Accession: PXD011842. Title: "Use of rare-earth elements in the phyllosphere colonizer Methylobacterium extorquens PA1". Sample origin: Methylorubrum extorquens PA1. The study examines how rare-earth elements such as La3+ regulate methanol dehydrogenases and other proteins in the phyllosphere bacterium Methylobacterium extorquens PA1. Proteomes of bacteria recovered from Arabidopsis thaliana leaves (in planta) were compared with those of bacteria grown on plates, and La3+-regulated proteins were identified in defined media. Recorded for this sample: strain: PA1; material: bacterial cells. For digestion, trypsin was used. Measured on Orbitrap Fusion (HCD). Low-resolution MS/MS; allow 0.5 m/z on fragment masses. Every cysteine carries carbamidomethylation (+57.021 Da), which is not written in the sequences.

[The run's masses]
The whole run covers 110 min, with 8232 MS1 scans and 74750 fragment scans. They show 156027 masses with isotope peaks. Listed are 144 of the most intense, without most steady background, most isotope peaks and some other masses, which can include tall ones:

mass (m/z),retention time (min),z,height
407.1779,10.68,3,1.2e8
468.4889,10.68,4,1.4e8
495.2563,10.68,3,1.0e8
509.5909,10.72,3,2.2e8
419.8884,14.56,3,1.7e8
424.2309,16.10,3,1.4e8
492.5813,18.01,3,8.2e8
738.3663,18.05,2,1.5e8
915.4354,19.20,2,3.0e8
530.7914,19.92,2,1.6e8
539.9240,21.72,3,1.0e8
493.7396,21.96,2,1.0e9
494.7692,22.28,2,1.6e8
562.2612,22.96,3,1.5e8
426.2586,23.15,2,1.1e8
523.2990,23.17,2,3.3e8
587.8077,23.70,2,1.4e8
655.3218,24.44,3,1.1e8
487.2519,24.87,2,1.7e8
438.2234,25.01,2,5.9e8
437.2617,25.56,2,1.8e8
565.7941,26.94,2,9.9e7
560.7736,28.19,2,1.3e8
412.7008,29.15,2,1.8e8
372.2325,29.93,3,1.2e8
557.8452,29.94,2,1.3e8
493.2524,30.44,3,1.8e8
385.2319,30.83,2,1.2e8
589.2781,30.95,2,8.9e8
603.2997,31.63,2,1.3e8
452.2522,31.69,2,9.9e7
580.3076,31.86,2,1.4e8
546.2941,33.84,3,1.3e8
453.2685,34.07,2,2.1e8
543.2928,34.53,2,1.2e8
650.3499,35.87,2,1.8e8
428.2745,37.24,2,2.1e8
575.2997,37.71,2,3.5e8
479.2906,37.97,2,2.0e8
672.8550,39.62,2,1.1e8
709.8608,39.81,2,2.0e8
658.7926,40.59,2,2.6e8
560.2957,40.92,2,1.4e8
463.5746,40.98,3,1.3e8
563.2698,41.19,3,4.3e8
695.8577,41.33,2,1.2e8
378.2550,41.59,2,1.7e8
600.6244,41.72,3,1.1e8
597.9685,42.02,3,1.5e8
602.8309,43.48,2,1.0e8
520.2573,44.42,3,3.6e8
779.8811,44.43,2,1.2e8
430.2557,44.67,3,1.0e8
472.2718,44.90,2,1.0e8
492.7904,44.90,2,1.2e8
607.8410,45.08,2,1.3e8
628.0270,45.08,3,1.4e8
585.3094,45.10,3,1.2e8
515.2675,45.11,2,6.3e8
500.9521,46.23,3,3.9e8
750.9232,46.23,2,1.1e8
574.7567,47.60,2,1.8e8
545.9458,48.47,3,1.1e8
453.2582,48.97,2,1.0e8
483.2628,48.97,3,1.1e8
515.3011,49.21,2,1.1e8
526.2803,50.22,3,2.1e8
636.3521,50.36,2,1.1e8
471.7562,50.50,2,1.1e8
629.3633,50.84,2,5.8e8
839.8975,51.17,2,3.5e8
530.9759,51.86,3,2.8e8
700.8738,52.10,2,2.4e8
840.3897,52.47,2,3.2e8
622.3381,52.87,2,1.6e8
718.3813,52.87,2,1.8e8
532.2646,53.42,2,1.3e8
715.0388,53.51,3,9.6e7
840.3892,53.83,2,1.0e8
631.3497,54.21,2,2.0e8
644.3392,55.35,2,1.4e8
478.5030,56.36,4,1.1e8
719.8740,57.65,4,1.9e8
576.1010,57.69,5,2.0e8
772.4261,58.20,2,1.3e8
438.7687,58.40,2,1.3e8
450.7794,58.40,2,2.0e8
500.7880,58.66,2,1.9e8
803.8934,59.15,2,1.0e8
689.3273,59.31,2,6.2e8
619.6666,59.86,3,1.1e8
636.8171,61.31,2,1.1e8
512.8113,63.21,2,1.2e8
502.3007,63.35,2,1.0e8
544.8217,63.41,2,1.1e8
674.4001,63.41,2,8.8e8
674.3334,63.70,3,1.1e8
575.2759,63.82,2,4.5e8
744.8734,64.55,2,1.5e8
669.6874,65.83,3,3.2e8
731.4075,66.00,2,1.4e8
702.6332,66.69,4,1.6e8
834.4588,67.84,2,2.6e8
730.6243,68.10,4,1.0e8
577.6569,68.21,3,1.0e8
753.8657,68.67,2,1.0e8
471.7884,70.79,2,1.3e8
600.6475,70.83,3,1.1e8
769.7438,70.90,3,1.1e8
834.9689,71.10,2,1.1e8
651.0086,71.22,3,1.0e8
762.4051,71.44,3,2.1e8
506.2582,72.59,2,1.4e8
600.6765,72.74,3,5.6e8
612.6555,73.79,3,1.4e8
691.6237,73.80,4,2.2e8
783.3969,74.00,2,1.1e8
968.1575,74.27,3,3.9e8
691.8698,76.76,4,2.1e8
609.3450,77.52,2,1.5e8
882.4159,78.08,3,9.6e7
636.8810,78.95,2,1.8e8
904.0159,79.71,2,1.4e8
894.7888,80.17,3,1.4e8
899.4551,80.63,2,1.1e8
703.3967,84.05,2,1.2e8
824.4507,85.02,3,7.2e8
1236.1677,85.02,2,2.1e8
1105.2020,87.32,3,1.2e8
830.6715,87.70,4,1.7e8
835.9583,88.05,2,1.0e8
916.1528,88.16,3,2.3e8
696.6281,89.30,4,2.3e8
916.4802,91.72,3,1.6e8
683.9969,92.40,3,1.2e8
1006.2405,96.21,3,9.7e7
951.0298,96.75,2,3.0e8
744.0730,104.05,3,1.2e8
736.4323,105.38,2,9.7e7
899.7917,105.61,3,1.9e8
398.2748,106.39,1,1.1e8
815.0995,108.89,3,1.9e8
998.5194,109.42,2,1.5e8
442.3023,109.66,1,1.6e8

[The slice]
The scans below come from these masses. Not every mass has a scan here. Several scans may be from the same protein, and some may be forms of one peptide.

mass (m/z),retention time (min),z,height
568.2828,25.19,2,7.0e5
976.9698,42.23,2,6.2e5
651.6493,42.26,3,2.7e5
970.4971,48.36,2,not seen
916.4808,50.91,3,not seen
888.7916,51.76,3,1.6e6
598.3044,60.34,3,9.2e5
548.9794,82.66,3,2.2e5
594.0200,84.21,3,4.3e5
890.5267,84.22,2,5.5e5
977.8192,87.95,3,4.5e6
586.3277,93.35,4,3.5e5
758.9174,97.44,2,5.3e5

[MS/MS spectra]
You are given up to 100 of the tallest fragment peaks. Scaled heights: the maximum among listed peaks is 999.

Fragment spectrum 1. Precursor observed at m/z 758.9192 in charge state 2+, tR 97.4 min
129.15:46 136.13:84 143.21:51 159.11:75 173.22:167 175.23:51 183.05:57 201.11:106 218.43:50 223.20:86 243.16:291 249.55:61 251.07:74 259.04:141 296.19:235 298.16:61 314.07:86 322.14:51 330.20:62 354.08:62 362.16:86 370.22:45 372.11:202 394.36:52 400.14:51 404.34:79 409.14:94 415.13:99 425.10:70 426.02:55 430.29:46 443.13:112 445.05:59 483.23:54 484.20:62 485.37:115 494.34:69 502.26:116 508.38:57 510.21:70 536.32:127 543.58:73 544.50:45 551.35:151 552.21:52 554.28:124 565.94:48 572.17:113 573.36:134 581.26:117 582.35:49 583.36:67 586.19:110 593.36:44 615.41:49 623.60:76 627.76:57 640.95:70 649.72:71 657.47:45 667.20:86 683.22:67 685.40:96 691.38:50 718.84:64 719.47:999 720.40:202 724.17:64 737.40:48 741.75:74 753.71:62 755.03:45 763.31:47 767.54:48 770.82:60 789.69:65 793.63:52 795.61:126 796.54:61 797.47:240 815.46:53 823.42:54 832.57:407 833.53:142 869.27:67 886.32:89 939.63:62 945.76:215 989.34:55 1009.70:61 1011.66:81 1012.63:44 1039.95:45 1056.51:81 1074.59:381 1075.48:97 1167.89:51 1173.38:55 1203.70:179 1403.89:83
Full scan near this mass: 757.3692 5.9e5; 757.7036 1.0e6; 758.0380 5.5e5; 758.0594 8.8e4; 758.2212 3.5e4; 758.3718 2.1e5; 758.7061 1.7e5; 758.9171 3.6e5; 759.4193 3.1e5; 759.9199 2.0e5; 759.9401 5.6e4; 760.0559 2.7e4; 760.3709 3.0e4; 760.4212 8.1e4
Assignments: 404.34 y(4) | 551.35 y(5) | 719.47 y(7) | 832.57 y(8) | 945.76 y(9) | 1074.59 y(10) | 1203.70 y(11) | 1403.89 y(13) | 201.11 b(2) | 314.07 b(3) | 443.13 b(4) | 572.17 b(5) | 685.40 b(6) | 129.15 y(1)-H2O | 330.20 y(3)-NH3 | 815.46 y(8)-NH3 | 183.05 b(2)-H2O | 296.19 b(3)-H2O | 554.28 b(5)-H2O | 173.22 a(2) | 657.47 a(6) | 552.21 y(5) 13C | 720.40 y(7) 13C | 833.53 y(8) 13C | 1075.48 y(10) 13C
Best candidate: LSLEEILPAFGEAK
How sure: confident, 99%
Could also be: n/a
Protein: Putative oxidoreductase (Tat pathway signal) (TK0001_2478, A0A2N9APL4, Methylorubrum extorquens)

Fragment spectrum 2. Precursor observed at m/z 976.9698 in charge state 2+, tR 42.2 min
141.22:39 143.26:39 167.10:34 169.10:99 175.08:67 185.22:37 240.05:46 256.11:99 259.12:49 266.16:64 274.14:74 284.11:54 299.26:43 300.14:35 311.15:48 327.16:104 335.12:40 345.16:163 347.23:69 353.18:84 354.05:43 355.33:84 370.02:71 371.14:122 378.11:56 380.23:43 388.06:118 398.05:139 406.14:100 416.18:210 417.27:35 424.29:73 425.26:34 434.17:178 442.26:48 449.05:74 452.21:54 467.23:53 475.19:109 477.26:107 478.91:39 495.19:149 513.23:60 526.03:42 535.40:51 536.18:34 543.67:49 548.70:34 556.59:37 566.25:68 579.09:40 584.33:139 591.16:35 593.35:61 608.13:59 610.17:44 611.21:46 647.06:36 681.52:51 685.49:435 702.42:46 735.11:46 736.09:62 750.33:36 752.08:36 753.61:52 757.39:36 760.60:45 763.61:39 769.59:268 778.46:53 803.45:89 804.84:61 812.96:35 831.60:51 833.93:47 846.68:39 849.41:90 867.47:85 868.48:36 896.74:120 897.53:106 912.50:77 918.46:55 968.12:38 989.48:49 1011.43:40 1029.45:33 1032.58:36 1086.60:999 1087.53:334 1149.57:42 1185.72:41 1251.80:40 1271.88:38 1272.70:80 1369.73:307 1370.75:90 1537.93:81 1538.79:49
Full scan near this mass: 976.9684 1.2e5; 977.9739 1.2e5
Assignments: 175.08 y(1) | 347.23 y(3) | 475.19 y(4) | 702.42 y(7) | 803.45 y(8) | 918.46 y(9) | 989.48 y(10) | 1086.60 y(11) | 1185.72 y(12) | 593.35 y(12)^2 | 1272.70 y(13) | 1369.73 y(14) | 685.49 y(14)^2 | 1537.93 y(16) | 769.59 y(16)^2 | 143.26 b(2) | 345.16 b(4) | 416.18 b(5) | 513.23 b(6) | 584.33 b(7) | 867.47 b(10) | 327.16 b(4)-H2O | 566.25 b(7)-H2O | 750.33 b(9)-H2O | 849.41 b(10)-H2O | 495.19 b(6)-H2O or y(10)^2 | 968.12 precursor-H2O^2 | 417.27 b(5) 13C | 868.48 b(10) 13C | 1087.53 y(11) 13C | 1370.75 y(14) 13C | 1538.79 y(16) 13C
Best candidate: AASDAPAPSVPADTGAVQGDR
How sure: confident, 99%
Could also be: n/a
Protein: Putative oxidoreductase (Tat pathway signal) (TK0001_2478, A0A2N9APL4, Methylorubrum extorquens)

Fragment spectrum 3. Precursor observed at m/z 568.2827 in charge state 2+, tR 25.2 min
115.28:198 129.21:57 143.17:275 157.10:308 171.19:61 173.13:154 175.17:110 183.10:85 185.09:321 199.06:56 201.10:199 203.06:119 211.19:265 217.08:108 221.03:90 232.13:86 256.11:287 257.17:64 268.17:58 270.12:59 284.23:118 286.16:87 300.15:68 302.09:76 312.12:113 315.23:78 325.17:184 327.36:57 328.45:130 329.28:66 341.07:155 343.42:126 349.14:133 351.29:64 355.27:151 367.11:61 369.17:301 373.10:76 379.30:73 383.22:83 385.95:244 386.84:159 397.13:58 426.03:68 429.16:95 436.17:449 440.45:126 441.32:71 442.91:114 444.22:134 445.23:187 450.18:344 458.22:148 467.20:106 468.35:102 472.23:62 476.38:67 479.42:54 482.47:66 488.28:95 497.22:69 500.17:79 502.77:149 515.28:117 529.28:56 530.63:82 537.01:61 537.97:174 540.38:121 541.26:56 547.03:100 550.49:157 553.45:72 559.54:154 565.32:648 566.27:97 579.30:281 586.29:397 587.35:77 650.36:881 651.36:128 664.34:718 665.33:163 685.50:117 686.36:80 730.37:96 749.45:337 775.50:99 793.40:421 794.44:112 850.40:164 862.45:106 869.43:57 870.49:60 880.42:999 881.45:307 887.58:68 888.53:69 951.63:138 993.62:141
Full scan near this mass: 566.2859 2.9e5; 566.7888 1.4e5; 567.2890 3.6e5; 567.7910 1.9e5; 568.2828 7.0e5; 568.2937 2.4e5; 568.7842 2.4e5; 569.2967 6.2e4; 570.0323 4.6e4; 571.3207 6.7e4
Assignments: 175.17 y(1) | 349.14 y(3) | 436.17 y(4) | 565.32 y(5) | 664.34 y(6) | 793.40 y(7) | 880.42 y(8) | 993.62 y(9) | 497.22 y(9)^2 | 143.17 b(2) | 256.11 b(3) | 472.23 b(5) | 157.10 y(1)-H2O | 862.45 y(8)-H2O | 325.17 b(4)-H2O | 553.45 b(6)-H2O | 315.23 a(4) | 559.54 precursor-H2O^2 | 566.27 y(5) 13C | 665.33 y(6) 13C | 794.44 y(7) 13C | 881.45 y(8) 13C
Best candidate: AALSEVESSSR
How sure: confident, 99%
Could also be: n/a
Protein: Magnesium transport protein CorA (KEC54_27280, A0AAX3WHN1, Methylorubrum extorquens)

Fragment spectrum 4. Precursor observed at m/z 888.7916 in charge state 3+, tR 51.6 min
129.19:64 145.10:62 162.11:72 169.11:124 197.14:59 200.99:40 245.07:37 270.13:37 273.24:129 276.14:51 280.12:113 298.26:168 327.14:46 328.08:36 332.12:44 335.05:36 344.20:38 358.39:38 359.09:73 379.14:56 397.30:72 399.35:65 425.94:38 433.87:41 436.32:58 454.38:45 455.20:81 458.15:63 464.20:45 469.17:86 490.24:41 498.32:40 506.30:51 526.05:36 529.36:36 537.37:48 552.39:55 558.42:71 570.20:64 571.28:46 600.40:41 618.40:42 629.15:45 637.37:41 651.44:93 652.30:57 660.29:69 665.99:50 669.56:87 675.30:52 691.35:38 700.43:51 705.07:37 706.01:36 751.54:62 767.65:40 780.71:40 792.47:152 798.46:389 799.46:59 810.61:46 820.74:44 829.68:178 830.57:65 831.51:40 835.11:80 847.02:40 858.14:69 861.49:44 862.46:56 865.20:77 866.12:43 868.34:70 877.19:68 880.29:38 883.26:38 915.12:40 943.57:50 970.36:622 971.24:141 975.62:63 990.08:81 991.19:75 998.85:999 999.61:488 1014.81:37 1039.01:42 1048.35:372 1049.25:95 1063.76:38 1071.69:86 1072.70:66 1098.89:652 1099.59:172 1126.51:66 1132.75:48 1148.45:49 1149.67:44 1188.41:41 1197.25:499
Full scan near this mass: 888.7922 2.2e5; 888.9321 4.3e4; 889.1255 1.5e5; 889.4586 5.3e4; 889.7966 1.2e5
Assignments: 276.14 y(2) | 1071.69 y(10) | 829.68 y(17)^2 | 970.36 y(20)^2 | 998.85 y(21)^2 | 1048.35 y(22)^2 | 1098.89 y(23)^2 | 798.46 y(25)^3 | 145.10 b(2) | 273.24 b(3) | 669.56 b(7) | 835.11 y(26)-H2O^3 | 552.39 b(6)-H2O | 651.44 b(7)-H2O | 469.17 b(5) or b(10)^2 | 1072.70 y(10) 13C
Best candidate: SGQPVTVGPLAGTGQGADATRGPALEEK
How sure: confident, 99%
Could also be: n/a
Protein: Putative oxidoreductase (Tat pathway signal) (TK0001_2478, A0A2N9APL4, Methylorubrum extorquens)

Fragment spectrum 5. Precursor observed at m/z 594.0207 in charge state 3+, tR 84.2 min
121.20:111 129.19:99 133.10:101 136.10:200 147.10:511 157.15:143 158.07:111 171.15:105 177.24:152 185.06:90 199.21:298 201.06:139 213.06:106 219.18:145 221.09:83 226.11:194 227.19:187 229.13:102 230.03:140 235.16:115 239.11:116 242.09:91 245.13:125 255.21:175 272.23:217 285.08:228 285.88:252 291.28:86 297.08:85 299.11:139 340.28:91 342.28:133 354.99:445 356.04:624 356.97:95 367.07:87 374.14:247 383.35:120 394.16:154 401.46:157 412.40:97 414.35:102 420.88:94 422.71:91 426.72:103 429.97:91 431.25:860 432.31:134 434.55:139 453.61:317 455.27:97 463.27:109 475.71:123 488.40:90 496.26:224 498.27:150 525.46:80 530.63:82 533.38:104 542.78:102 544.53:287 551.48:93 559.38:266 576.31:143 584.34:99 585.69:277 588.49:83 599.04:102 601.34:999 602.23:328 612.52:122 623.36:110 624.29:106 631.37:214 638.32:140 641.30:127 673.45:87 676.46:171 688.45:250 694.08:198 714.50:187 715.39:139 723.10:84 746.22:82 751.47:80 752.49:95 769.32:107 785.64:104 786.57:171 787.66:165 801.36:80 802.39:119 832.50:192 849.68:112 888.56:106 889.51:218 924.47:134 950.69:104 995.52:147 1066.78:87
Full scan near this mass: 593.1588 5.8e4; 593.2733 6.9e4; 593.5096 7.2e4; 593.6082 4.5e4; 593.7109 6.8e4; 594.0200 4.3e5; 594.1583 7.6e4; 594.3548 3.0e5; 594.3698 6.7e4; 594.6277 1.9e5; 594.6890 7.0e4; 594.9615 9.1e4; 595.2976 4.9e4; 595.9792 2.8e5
Assignments: 374.14 y(4) | 431.25 y(5) | 601.34 y(7) | 714.50 y(8) | 340.28 b(3) | 434.55 b(10)^2 | 924.47 b(11) | 995.52 b(12) | 498.27 b(12)^2 | 157.15 y(1)-H2O | 229.13 y(2)-NH3 | 453.61 b(11)-H2O^2 | 199.21 a(2) | 432.31 y(5) 13C | 602.23 y(7) 13C
Best candidate: LLLAGGAGLTGAALGLGGAAR
How sure: confident, 99%
Could also be: n/a
Protein: Putative oxidoreductase (Tat pathway signal) (TK0001_2478, A0A2N9APL4, Methylorubrum extorquens)

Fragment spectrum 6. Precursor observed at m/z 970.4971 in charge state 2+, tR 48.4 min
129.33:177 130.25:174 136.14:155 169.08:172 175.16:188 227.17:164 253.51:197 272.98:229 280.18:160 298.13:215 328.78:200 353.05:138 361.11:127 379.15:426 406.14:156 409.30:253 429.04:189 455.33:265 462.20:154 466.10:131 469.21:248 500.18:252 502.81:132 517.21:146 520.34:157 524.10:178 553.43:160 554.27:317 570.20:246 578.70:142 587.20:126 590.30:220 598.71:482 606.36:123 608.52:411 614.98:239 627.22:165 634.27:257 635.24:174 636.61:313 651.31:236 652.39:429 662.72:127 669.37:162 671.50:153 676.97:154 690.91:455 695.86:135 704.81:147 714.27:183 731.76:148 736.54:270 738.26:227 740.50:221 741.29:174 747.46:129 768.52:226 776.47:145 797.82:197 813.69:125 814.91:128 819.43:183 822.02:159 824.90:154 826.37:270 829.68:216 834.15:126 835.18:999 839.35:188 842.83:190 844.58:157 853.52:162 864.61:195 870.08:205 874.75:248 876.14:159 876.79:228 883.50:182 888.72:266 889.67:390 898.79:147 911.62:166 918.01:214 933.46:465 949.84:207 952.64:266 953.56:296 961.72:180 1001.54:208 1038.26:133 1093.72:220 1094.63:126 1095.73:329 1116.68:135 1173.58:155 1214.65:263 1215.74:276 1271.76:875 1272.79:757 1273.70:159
Relative to scan 4, this peptide measures about 724.37 Da lighter. Recurring here: scan 4's b(3) and b(7). Shifted by that mass, divided by the ion's charge: scan 4's y(21)^2 to 636.61 (y(14)^2 here), y(23)^2 to 736.54 (y(16)^2 here).
Assignments: 175.16 y(1) | 462.20 y(4) | 590.30 y(6) | 933.46 y(10) | 502.81 y(11)^2 | 1214.65 y(13) | 1271.76 y(14) | 636.61 y(14)^2 | 736.54 y(16)^2 | 272.98 b(3) | 469.21 b(5) | 570.20 b(6) | 669.37 b(7) | 889.67 y(19)-H2O^2 | 353.05 b(4)-NH3 | 553.43 b(6)-NH3 | 651.31 b(7)-H2O | 652.39 b(7)-NH3 | 961.72 precursor-H2O^2 | 1272.79 y(14) 13C
Best candidate: SGQPVTVGPLAGTGQGADATR
How sure: confident, 99%
Could also be: n/a
Protein: Putative oxidoreductase (Tat pathway signal) (TK0001_2478, A0A2N9APL4, Methylorubrum extorquens)

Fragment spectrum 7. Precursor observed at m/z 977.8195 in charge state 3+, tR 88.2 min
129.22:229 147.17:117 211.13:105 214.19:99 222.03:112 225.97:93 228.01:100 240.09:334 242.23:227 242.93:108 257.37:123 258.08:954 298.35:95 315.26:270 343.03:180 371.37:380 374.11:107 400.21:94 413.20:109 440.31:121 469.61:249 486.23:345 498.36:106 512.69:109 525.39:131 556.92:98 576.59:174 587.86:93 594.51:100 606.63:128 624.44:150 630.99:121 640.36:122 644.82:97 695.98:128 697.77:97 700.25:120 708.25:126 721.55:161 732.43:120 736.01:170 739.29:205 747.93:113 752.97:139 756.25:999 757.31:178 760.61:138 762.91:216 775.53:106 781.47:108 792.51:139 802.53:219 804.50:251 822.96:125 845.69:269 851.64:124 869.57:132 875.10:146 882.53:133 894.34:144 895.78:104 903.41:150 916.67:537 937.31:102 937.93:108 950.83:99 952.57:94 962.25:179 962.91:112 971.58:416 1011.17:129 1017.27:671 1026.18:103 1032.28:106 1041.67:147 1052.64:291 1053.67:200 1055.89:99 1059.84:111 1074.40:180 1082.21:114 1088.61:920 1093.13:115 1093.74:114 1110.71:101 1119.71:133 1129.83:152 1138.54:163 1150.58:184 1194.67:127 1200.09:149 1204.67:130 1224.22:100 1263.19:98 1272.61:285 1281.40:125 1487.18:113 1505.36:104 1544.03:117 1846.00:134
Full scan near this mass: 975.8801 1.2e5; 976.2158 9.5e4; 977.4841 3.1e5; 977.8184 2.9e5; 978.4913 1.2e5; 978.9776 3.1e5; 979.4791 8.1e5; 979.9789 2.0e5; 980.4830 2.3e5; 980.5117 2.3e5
Assignments: no ion series assigned
Best candidate: unidentified

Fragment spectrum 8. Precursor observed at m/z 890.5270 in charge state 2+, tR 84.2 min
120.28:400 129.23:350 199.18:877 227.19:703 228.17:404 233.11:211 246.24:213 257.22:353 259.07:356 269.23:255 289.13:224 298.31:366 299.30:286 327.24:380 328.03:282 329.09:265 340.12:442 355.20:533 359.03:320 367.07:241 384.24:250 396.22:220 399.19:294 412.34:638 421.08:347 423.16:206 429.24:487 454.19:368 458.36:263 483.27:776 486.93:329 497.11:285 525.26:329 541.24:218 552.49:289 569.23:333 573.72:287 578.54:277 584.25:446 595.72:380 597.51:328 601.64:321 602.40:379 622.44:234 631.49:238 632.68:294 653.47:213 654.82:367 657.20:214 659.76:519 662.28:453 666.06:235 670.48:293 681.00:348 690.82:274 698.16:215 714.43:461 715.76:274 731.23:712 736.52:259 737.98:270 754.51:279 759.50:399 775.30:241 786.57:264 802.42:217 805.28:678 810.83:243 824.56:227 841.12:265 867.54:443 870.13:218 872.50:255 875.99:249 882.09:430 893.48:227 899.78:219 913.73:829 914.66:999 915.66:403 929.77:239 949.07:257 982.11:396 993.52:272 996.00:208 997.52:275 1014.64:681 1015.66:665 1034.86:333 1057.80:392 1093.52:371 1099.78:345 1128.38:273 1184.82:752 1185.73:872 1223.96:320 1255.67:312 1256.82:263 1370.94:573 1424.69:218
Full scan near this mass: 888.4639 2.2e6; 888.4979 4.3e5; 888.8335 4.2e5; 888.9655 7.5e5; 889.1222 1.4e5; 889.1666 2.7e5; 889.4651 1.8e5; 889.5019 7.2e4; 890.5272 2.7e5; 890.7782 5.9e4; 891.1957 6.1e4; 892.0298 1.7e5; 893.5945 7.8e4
Assignments: 246.24 y(2) | 714.43 y(8) | 913.73 y(11) | 1014.64 y(12) | 1184.82 y(14) | 1255.67 y(15) | 657.20 y(16)^2 | 227.19 b(2) | 340.12 b(3) | 525.26 b(6) | 653.47 b(8) | 867.54 b(10) | 997.52 y(12)-NH3 | 578.54 b(7)-H2O | 199.18 a(2) | 1256.82 y(15) 13C
Best candidate: LLLAGGAGLTGAALGLGGAAR
How sure: confident, 99%
Could also be: n/a
Protein: Putative oxidoreductase (Tat pathway signal) (TK0001_2478, A0A2N9APL4, Methylorubrum extorquens)

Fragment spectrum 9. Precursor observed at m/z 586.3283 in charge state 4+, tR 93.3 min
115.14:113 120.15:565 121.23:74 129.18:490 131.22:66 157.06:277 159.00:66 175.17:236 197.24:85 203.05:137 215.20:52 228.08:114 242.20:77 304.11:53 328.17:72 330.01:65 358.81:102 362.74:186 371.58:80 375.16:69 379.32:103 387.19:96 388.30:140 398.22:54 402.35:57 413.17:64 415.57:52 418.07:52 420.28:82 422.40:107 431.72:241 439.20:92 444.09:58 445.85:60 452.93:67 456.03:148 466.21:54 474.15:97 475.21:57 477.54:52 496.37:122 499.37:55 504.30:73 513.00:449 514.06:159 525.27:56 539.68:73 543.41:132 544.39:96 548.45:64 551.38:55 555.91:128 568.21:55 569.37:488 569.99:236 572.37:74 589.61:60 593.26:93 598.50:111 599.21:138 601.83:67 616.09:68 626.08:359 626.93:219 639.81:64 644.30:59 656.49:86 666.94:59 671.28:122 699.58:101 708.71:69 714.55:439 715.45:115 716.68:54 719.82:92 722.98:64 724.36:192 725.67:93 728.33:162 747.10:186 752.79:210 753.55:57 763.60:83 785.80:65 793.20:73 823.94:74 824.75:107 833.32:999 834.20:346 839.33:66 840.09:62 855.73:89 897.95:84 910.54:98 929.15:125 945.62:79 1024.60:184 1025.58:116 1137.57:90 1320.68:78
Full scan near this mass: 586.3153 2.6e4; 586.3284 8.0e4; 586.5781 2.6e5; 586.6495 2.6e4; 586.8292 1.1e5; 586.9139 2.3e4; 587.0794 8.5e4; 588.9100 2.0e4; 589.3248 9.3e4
Assignments: 175.17 y(1) | 375.16 y(3) | 474.15 y(4) | 724.36 y(6) | 362.74 y(6)^2 | 910.54 y(8) | 456.03 y(8)^2 | 1024.60 y(9) | 513.00 y(9)^2 | 1137.57 y(10) | 569.37 y(10)^2 | 626.08 y(11)^2 | 699.58 y(12)^2 | 728.33 y(13)^2 | 833.32 y(15)^2 | 555.91 y(15)^3 | 598.50 y(16)^3 | 714.55 y(19)^3 | 203.05 b(2) | 388.30 b(7)^2 | 945.62 b(9) | 157.06 y(1)-H2O | 752.79 b(14)^2 or y(20)^3 | 120.15 imm. F | 1025.58 y(9) 13C
Best candidate: SDFSLKPLGFLLNADHLVTVR
How sure: confident, 99%
Could also be: n/a
Protein: Magnesium transport protein CorA (KEC54_27280, A0AAX3WHN1, Methylorubrum extorquens)

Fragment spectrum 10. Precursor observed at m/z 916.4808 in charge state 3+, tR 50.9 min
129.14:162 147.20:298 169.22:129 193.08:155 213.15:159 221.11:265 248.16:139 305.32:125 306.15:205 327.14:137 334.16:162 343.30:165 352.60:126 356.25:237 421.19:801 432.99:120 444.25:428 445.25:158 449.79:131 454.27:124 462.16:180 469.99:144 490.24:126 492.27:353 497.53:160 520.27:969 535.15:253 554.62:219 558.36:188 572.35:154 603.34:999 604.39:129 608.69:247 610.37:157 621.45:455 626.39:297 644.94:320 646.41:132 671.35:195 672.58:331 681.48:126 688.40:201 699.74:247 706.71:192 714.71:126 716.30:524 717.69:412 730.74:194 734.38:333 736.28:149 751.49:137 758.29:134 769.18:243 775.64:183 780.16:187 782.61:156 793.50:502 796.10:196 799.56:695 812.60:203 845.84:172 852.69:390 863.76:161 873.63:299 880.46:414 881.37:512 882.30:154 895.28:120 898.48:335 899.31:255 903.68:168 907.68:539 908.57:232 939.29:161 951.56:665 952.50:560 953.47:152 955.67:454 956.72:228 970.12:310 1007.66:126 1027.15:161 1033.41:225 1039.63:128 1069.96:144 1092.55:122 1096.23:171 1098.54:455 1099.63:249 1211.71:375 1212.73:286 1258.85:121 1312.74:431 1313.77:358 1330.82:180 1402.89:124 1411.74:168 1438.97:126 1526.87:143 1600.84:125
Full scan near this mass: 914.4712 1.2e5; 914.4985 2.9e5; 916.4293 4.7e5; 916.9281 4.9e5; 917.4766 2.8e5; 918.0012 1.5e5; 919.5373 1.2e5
Assignments: no ion series assigned
Best candidate: no peptide assigned

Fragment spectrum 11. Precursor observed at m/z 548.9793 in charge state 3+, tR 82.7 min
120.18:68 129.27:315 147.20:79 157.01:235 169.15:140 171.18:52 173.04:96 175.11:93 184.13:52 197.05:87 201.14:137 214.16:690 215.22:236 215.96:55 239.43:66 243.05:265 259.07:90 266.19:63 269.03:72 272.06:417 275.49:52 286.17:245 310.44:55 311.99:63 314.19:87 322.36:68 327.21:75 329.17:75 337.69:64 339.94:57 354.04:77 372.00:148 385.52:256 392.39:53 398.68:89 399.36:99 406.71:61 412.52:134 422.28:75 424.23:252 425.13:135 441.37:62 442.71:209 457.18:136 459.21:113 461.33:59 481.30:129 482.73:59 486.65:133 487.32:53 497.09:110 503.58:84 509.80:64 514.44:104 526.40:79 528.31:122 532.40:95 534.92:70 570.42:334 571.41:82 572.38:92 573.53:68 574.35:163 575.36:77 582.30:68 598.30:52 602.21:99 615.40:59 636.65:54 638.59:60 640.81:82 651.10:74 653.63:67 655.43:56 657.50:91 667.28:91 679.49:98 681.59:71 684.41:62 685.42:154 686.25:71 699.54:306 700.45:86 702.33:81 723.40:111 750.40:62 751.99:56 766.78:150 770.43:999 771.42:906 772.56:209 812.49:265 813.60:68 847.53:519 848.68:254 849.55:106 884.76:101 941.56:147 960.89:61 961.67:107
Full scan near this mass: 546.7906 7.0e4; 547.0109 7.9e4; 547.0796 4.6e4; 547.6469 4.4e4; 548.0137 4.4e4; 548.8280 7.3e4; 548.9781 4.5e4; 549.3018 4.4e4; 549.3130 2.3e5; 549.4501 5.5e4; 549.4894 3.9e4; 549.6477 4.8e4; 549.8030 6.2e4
Relative to scan 1, the neutral mass is about 128.09 Da heavier. The peaks in common include scan 1's b(2), b(3), b(5) and b(6). Shifted by that mass: that scan's y(4) to 532.40 (y(5) here), y(5) to 679.49 (y(6) here), y(7) to 847.53 (y(8) here).
Assignments: 147.20 y(1) | 532.40 y(5) | 679.49 y(6) | 750.40 y(7) | 847.53 y(8) | 424.23 y(8)^2 | 602.21 y(11)^2 | 723.40 y(13)^2 | 766.78 y(14)^2 | 201.14 b(2) | 314.19 b(3) | 572.38 b(5) | 685.42 b(6) | 129.27 y(1)-H2O | 286.17 a(3) | 120.18 imm. F | 686.25 b(6) 13C | 848.68 y(8) 13C
Best candidate: LSLEEILPAFGEAKK
How sure: confident, 99%
Could also be: n/a
Protein: Putative oxidoreductase (Tat pathway signal) (TK0001_2478, A0A2N9APL4, Methylorubrum extorquens)

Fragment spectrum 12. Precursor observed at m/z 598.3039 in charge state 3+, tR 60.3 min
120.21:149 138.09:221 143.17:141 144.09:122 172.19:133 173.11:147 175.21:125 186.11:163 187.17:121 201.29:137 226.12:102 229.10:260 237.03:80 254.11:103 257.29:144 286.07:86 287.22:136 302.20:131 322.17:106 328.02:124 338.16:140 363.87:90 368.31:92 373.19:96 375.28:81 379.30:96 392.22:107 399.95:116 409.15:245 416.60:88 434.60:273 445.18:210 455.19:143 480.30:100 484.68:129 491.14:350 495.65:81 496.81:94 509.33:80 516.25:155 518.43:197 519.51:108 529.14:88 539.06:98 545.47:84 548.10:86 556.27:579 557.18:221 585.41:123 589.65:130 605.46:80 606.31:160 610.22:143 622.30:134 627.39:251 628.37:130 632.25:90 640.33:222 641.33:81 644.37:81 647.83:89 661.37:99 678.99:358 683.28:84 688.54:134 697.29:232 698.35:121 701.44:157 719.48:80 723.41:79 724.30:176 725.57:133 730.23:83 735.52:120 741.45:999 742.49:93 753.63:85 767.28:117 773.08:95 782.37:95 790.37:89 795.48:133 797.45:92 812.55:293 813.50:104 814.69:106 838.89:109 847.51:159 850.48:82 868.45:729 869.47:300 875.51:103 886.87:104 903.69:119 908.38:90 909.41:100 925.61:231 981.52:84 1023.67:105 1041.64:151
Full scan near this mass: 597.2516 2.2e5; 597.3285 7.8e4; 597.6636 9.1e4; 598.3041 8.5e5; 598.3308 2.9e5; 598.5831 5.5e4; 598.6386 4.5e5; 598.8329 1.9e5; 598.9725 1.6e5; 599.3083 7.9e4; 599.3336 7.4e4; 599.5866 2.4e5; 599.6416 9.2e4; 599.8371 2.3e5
Assignments: 175.21 y(1) | 556.27 y(4) | 627.39 y(5) | 741.45 y(6) | 812.55 y(7) | 925.61 y(8) | 847.51 y(16)^2 | 640.33 b(7) | 868.45 b(9) | 981.52 b(10) | 491.14 b(10)^2 | 392.22 y(3)-NH3 | 723.41 y(6)-H2O | 622.30 b(7)-H2O | 338.16 y(2) or b(3) | 120.21 imm. F | 557.18 y(4) 13C | 628.37 y(5) 13C | 641.33 b(7) 13C | 742.49 y(6) 13C | 813.50 y(7) 13C | 869.47 b(9) 13C
Best candidate: VHTTGGSLDLANAFAYR
How sure: confident, 99%
Could also be: n/a
Protein: Putative oxidoreductase (Tat pathway signal) (TK0001_2478, A0A2N9APL4, Methylorubrum extorquens)

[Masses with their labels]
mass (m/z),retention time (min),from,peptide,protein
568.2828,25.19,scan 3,AALSEVESSSR,Magnesium transport protein CorA (A0AAX3WHN1)
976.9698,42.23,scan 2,AASDAPAPSVPADTGAVQGDR,Putative oxidoreductase (Tat pathway signal) (A0A2N9APL4)
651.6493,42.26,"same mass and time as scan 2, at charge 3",AASDAPAPSVPADTGAVQGDR,Putative oxidoreductase (Tat pathway signal) (A0A2N9APL4)
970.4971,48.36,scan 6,SGQPVTVGPLAGTGQGADATR,Putative oxidoreductase (Tat pathway signal) (A0A2N9APL4)
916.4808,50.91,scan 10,no label,-
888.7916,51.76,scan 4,SGQPVTVGPLAGTGQGADATRGPALEEK,Putative oxidoreductase (Tat pathway signal) (A0A2N9APL4)
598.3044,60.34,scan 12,VHTTGGSLDLANAFAYR,Putative oxidoreductase (Tat pathway signal) (A0A2N9APL4)
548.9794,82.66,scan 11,LSLEEILPAFGEAKK,Putative oxidoreductase (Tat pathway signal) (A0A2N9APL4)
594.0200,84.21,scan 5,LLLAGGAGLTGAALGLGGAAR,Putative oxidoreductase (Tat pathway signal) (A0A2N9APL4)
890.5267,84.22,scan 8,LLLAGGAGLTGAALGLGGAAR,Putative oxidoreductase (Tat pathway signal) (A0A2N9APL4)
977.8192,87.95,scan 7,no label,-
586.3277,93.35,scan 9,SDFSLKPLGFLLNADHLVTVR,Magnesium transport protein CorA (A0AAX3WHN1)
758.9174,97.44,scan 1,LSLEEILPAFGEAK,Putative oxidoreductase (Tat pathway signal) (A0A2N9APL4)

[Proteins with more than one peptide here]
- Scans 1, 2, 4, 5, 6, 8, 11 and 12: 7 peptides of Putative oxidoreductase (Tat pathway signal) (TK0001_2478, A0A2N9APL4, Methylorubrum extorquens). These scans cover residues 11-52, 89-103, 325-341 and 408-435 of its 435 residues.
- Scans 3 and 9: 2 peptides of Magnesium transport protein CorA (KEC54_27280, A0AAX3WHN1, Methylorubrum extorquens). These scans cover residues 54-64 and 84-104 of its 334 residues.